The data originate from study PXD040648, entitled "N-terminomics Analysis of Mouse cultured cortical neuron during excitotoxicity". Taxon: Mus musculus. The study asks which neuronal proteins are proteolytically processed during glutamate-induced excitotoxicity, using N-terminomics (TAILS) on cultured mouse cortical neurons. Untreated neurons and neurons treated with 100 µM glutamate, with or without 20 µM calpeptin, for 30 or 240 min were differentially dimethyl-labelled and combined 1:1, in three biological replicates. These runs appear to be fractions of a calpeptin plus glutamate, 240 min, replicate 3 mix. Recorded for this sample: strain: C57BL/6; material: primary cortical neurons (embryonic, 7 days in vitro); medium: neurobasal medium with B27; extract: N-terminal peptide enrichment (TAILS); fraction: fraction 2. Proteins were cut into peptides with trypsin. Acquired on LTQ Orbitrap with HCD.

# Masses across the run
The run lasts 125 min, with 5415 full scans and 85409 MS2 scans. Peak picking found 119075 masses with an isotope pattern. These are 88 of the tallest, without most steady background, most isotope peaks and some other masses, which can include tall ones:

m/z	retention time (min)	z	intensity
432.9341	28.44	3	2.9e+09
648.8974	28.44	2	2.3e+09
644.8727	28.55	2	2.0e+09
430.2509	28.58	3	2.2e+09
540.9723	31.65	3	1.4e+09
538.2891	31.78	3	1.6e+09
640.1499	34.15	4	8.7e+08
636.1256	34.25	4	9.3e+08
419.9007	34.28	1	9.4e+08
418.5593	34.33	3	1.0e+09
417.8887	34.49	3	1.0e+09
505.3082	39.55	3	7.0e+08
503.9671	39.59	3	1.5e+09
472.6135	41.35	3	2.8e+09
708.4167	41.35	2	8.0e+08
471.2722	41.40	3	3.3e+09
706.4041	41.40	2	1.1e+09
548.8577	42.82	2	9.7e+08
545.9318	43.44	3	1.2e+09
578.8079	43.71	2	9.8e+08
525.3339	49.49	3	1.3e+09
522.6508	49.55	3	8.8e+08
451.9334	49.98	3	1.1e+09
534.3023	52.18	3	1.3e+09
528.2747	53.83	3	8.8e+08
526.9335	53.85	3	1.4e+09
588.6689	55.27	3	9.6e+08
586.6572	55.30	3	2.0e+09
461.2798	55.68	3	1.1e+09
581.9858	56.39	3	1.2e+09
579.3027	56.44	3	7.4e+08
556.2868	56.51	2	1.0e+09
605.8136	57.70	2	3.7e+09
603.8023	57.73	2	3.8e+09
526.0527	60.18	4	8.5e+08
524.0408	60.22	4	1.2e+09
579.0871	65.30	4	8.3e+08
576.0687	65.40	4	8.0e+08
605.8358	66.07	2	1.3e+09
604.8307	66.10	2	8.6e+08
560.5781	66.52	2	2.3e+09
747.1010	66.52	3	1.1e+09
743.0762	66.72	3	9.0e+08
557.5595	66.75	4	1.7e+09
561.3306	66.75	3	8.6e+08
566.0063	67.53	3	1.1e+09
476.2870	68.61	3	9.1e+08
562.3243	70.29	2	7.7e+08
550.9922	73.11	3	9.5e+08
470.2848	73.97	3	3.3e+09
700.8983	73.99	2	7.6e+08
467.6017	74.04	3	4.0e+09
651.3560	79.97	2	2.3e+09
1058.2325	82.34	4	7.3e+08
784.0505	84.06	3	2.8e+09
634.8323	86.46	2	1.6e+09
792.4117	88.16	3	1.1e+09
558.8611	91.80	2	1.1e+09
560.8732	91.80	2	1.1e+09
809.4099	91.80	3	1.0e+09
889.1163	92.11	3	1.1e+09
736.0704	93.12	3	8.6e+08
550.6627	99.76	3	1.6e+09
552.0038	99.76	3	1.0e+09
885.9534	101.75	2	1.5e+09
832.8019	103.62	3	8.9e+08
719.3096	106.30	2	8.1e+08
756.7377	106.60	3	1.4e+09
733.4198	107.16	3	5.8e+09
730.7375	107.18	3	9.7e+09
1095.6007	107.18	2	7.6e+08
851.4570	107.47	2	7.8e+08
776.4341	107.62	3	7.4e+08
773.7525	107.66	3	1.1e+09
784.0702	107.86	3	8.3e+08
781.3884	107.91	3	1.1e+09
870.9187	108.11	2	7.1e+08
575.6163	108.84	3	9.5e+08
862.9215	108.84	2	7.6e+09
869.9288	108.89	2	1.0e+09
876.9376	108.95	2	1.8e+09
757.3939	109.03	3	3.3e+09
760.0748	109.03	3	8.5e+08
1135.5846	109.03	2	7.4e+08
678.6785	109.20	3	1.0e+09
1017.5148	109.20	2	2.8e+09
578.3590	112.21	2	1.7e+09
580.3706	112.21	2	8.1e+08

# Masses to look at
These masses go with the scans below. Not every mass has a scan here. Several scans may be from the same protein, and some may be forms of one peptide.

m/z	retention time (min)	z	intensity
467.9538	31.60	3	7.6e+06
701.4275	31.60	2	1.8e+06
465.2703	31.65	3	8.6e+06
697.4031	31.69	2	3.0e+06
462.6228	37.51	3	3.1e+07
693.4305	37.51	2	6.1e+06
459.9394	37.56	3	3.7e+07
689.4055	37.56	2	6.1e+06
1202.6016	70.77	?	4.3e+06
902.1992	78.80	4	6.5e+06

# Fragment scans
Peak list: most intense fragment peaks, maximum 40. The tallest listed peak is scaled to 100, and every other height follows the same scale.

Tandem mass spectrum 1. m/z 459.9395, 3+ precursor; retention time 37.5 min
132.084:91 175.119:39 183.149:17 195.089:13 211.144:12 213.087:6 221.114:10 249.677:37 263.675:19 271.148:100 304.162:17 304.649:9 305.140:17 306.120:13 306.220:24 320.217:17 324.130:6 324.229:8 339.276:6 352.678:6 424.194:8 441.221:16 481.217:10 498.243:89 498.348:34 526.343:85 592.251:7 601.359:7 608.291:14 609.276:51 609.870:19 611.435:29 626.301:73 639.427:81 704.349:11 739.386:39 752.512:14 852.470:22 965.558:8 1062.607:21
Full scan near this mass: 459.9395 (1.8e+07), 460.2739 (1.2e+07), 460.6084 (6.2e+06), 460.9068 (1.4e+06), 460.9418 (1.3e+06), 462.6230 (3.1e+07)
What it could be:
1. [+28.0313]-MK[+28.0313]PILLQGHER (confidence 0.90)
Annotation: y1 (175.119); y2 (304.162); y3 (441.221); y3^2+ (221.114); y4 (498.243); y5 (626.301); y6 (739.386); y7 (852.470); y8 (965.558); y9 (1062.607); y10^2+ (609.870); b4 (526.343); b4^2+ (263.675); b5 (639.427); b5^2+ (320.217); b6 (752.512); y3-17 (424.194); y4-17 (481.217); y5-18 (608.291); y5-17 (609.276); y5-18^2+ (304.649); y5-17^2+ (305.140); y10-17^2+ (601.359); a1 (132.084); a4 (498.348); a5 (611.435); internal-PI-28 (183.149); internal-GH (195.089); internal-PI (211.144); internal-GHE-18 (306.120); internal-GHE (324.130); internal-PIL (324.229)

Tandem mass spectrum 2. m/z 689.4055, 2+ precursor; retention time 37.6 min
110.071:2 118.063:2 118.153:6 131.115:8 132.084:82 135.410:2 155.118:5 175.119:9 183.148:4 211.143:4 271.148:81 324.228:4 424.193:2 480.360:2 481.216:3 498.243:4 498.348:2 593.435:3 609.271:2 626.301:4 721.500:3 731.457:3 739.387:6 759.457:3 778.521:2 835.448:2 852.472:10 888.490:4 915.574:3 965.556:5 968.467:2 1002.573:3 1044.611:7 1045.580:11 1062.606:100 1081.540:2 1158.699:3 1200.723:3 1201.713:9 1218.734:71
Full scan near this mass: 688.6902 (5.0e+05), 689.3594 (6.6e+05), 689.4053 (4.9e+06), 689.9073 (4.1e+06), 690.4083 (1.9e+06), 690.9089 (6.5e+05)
Same neutral mass as scan 1, in a different charge state and at about the same time. The peaks in common include scan 1's y1, y4, y5, y6, y7, y8 and y9.
What it could be:
1. [+28.0313]-MK[+28.0313]PILLQGHER (confidence 0.90)
Annotation: y1 (175.119); y4 (498.243); y5 (626.301); y6 (739.387); y7 (852.472); y8 (965.556); y9 (1062.606); y10 (1218.734); y3-17 (424.193); y4-17 (481.216); y5-17 (609.271); y7-17 (835.448); y9-17 (1045.580); y10-18 (1200.723); y10-17 (1201.713); a1 (132.084); internal-PI-28 (183.148); internal-PI (211.143); internal-PIL (324.228); imm(H) (110.071)

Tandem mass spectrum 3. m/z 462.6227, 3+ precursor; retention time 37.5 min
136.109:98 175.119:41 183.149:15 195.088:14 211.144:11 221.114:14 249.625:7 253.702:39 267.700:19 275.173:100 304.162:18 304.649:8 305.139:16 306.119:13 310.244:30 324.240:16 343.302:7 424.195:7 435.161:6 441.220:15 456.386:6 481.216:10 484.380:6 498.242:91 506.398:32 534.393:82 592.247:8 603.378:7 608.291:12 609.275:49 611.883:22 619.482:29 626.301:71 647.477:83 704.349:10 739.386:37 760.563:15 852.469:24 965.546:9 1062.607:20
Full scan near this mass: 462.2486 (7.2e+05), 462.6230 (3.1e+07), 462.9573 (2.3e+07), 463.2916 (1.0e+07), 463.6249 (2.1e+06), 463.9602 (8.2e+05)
Against scan 1, this peptide measures about 8.05 Da heavier. Shared peaks include scan 1's y3, y3^2+, y4, y5, y6, y7, y8 and y9. Moved by the same mass, divided by the ion's charge: that scan's b4 to 534.393, b4^2+ to 267.700, b5 to 647.477, b5^2+ to 324.240, b6 to 760.563.
What it could be:
1. [+32.0564]-MK[+32.0564]PILLQGHER (confidence 0.90)
Annotation: y1 (175.119); y2 (304.162); y3 (441.220); y3^2+ (221.114); y4 (498.242); y4^2+ (249.625); y5 (626.301); y6 (739.386); y7 (852.469); y8 (965.546); y9 (1062.607); y10^2+ (611.883); b4 (534.393); b4^2+ (267.700); b5 (647.477); b5^2+ (324.240); b6 (760.563); y3-17 (424.195); y4-17 (481.216); y5-18 (608.291); y5-17 (609.275); y5-18^2+ (304.649); y5-17^2+ (305.139); a1 (136.109); a4 (506.398); a5 (619.482); internal-PI-28 (183.149); internal-GH (195.088); internal-PI (211.144); internal-K[+32.0564]PIL (484.380)

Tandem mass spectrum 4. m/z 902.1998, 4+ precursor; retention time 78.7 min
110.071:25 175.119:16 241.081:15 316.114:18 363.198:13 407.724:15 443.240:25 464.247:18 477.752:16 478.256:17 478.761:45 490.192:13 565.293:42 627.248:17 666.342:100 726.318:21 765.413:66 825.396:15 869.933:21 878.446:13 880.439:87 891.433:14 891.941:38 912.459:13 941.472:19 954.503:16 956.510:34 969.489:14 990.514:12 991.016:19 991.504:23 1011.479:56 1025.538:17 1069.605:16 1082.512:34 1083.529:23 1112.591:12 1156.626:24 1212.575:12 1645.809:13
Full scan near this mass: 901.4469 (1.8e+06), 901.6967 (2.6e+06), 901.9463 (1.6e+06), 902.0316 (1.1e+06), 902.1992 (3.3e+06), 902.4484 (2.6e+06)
What it could be:
1. [+32.0564]-TERPVNSAALSPNYDHVVLGGGQEAMDVTTTSTR (confidence 0.40)
2. another sequence or form (confidence 0.60)
Annotation: y1 (175.119); y3 (363.198); y4 (464.247); y5 (565.293); y6 (666.342); y7 (765.413); y8 (880.439); y9 (1011.479); y10 (1082.512); internal-PNYD (490.192); internal-PNYDH (627.248); internal-PNYDHV (726.318); imm(H) (110.071)

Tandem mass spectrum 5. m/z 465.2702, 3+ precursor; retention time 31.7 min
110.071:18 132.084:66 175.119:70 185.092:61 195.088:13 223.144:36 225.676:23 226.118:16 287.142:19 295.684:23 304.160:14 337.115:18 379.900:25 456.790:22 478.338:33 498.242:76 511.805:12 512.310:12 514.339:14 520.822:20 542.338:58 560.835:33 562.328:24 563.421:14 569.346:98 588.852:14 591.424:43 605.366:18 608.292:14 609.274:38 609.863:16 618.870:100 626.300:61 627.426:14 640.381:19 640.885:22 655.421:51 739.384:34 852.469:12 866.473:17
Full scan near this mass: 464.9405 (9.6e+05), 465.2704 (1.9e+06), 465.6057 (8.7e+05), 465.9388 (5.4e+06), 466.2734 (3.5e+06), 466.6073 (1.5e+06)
Relative to scan 1, the neutral mass is about 15.99 Da heavier. The peaks in common include that scan's y1, y2, y4, y5, y6, y7 and y10^2+. Moved by the same mass: that scan's b4 to 542.338, b5 to 655.421.
What it could be:
1. [+28.0313]-M[+15.9949]K[+28.0313]PILLQGHER (confidence 0.90)
Annotation: y1 (175.119); y2 (304.160); y4 (498.242); y5 (626.300); y6 (739.384); y7 (852.469); y10^2+ (609.863); b4 (542.338); b5 (655.421); y5-18 (608.292); y5-17 (609.274); b4-64 (478.338); b5-64 (591.424); a4 (514.339); a5 (627.426); imm(H) (110.071)

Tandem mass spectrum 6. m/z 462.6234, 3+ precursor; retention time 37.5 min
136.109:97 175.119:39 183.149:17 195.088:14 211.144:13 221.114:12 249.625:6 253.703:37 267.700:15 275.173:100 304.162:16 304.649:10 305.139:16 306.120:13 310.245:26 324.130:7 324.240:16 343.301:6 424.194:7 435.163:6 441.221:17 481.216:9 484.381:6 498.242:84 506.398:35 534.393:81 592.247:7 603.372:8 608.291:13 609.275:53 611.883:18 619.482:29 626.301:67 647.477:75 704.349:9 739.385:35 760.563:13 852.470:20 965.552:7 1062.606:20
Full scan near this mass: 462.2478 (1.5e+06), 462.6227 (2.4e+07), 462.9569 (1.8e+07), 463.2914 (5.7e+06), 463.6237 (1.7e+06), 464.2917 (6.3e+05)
The same precursor as scan 3 and at about the same time. Recurring here: scan 3's y4, y4^2+, y5, y6, y7, y8, y9 and y10^2+.
What it could be:
1. [+32.0564]-MK[+32.0564]PILLQGHER (confidence 0.90)
Annotation: y1 (175.119); y2 (304.162); y3 (441.221); y3^2+ (221.114); y4 (498.242); y4^2+ (249.625); y5 (626.301); y6 (739.385); y7 (852.470); y8 (965.552); y9 (1062.606); y10^2+ (611.883); b4 (534.393); b4^2+ (267.700); b5 (647.477); b5^2+ (324.240); b6 (760.563); y3-17 (424.194); y4-17 (481.216); y5-18 (608.291); y5-17 (609.275); y5-18^2+ (304.649); y5-17^2+ (305.139); y10-17^2+ (603.372); a1 (136.109); a4 (506.398); a5 (619.482); internal-PI-28 (183.149); internal-GH (195.088); internal-PI (211.144); internal-GHE-18 (306.120); internal-GHE (324.130); internal-K[+32.0564]PIL (484.381)

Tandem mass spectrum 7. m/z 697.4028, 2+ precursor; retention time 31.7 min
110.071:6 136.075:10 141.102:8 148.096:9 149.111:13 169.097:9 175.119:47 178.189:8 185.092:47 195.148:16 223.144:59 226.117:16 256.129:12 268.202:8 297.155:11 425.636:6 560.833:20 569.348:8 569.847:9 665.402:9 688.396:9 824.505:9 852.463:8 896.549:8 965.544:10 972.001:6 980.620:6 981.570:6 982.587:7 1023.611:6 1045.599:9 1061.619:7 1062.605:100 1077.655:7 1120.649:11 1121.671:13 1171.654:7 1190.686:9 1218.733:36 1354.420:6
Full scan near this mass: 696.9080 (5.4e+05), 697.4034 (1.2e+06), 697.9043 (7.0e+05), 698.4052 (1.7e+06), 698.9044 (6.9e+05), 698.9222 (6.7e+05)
Against scan 1, the neutral mass is about 15.99 Da heavier. Recurring here: scan 1's y1, y7, y8 and y9.
What it could be:
1. [+28.0313]-M[+15.9949]K[+28.0313]PILLQGHER (confidence 0.90)
Annotation: y1 (175.119); y7 (852.463); y8 (965.544); y9 (1062.605); y10 (1218.733); b7 (896.549); y9-17 (1045.599); b2-64 (268.202); parent-64^2+ (665.402); parent-18^2+ (688.396); imm(H) (110.071)

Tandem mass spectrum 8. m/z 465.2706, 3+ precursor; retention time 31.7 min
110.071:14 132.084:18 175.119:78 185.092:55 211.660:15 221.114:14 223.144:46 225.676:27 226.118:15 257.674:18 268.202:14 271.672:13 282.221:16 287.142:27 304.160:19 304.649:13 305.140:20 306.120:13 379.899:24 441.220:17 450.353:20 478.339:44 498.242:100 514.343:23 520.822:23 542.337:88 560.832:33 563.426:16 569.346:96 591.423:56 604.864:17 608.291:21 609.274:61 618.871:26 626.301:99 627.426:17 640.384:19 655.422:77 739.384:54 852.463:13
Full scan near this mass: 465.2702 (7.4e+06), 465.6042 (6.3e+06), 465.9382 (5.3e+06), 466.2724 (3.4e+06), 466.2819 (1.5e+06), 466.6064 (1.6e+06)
Same precursor as scan 5 and at about the same time. Recurring here: that scan's b4, b5, y1, y2, y4, y5, y6 and y7.
What it could be:
1. [+28.0313]-M[+15.9949]K[+28.0313]PILLQGHER (confidence 0.90)
Annotation: y1 (175.119); y2 (304.160); y3 (441.220); y3^2+ (221.114); y4 (498.242); y5 (626.301); y6 (739.384); y7 (852.463); b4 (542.337); b4^2+ (271.672); b5 (655.422); y5-18 (608.291); y5-17 (609.274); y5-18^2+ (304.649); y5-17^2+ (305.140); b2-64 (268.202); b4-64 (478.339); b5-64 (591.423); a4 (514.343); a5 (627.426); imm(H) (110.071)

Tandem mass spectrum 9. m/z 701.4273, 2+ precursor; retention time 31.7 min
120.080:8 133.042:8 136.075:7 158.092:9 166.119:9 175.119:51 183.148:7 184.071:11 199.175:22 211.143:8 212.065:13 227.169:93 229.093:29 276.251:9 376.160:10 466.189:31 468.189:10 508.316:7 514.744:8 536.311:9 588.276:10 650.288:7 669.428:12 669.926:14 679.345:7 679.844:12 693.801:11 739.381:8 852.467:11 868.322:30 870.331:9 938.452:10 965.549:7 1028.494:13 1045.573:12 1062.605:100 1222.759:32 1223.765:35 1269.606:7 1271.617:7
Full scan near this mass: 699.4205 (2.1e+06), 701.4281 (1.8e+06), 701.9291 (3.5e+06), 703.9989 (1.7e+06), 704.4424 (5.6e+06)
Relative to scan 6, this peptide measures about 15.99 Da heavier. Shared peaks include that scan's y1, y6, y7, y8 and y9.
What it could be:
1. [+32.0564]-M[+15.9949]K[+32.0564]PILLQGHER (confidence 0.90)
Annotation: y1 (175.119); y6 (739.381); y7 (852.467); y8 (965.549); y9 (1062.605); y10 (1222.759); y1-17 (158.092); y9-17 (1045.573); b2-64 (276.251); parent-64^2+ (669.428); parent-64^2+ 13C (669.926); y10 13C (1223.765)

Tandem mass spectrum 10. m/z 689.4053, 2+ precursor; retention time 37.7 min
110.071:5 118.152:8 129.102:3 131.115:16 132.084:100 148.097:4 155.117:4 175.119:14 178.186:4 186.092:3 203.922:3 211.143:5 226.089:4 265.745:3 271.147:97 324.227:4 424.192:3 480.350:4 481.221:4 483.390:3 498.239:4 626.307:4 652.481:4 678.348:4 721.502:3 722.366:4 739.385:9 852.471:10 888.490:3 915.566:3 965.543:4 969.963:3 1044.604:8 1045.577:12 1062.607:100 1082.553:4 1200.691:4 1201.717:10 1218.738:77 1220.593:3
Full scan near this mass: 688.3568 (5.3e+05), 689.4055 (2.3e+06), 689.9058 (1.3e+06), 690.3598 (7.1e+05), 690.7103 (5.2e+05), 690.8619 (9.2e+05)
Same precursor as scan 2 and at about the same time. The peaks in common include that scan's y1, y4, y5, y6, y7, y8, y9 and y10.
What it could be:
1. [+28.0313]-MK[+28.0313]PILLQGHER (confidence 0.90)
Annotation: y1 (175.119); y4 (498.239); y5 (626.307); y6 (739.385); y7 (852.471); y8 (965.543); y9 (1062.607); y10 (1218.738); y3-17 (424.192); y4-17 (481.221); y6-17 (722.366); y9-18 (1044.604); y9-17 (1045.577); y10-17 (1201.717); a1 (132.084); internal-PI (211.143); internal-PIL (324.227); imm(H) (110.071)

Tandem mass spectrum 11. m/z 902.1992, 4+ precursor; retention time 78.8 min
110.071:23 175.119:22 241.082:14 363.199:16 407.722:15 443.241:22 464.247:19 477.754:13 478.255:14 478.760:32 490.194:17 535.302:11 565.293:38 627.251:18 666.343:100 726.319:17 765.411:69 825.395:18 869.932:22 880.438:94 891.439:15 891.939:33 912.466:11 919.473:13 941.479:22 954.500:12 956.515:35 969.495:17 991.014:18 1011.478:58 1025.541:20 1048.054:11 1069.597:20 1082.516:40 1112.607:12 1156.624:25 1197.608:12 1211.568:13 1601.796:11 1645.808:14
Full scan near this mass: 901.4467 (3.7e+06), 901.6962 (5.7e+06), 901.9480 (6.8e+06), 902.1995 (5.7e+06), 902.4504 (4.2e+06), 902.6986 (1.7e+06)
What it could be:
1. [+32.0564]-TERPVNSAALSPNYDHVVLGGGQEAMDVTTTSTR (confidence 0.40)
2. another sequence or form (confidence 0.60)
Annotation: y1 (175.119); y3 (363.199); y4 (464.247); y5 (565.293); y6 (666.343); y7 (765.411); y8 (880.438); y9 (1011.478); y10 (1082.516); y11 (1211.568); internal-PNYD (490.194); internal-PNYDH (627.251); internal-PNYDHV (726.319); imm(H) (110.071)

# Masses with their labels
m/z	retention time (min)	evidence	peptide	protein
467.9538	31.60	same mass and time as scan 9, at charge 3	[+32.0564]-M[+15.9949]K[+32.0564]PILLQGHER	Eif3i
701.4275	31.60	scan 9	[+32.0564]-M[+15.9949]K[+32.0564]PILLQGHER	Eif3i
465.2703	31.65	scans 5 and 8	[+28.0313]-M[+15.9949]K[+28.0313]PILLQGHER	Eif3i
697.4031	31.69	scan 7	[+28.0313]-M[+15.9949]K[+28.0313]PILLQGHER	Eif3i
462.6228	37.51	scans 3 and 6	[+32.0564]-MK[+32.0564]PILLQGHER	Eif3i
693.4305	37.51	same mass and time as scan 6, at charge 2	[+32.0564]-MK[+32.0564]PILLQGHER	Eif3i
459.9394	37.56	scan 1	[+28.0313]-MK[+28.0313]PILLQGHER	Eif3i
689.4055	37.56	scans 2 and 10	[+28.0313]-MK[+28.0313]PILLQGHER	Eif3i
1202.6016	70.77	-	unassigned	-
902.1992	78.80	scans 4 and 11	[+32.0564]-TERPVNSAALSPNYDHVVLGGGQEAMDVTTTSTR (only a guess)	Eif3i, if the peptide is right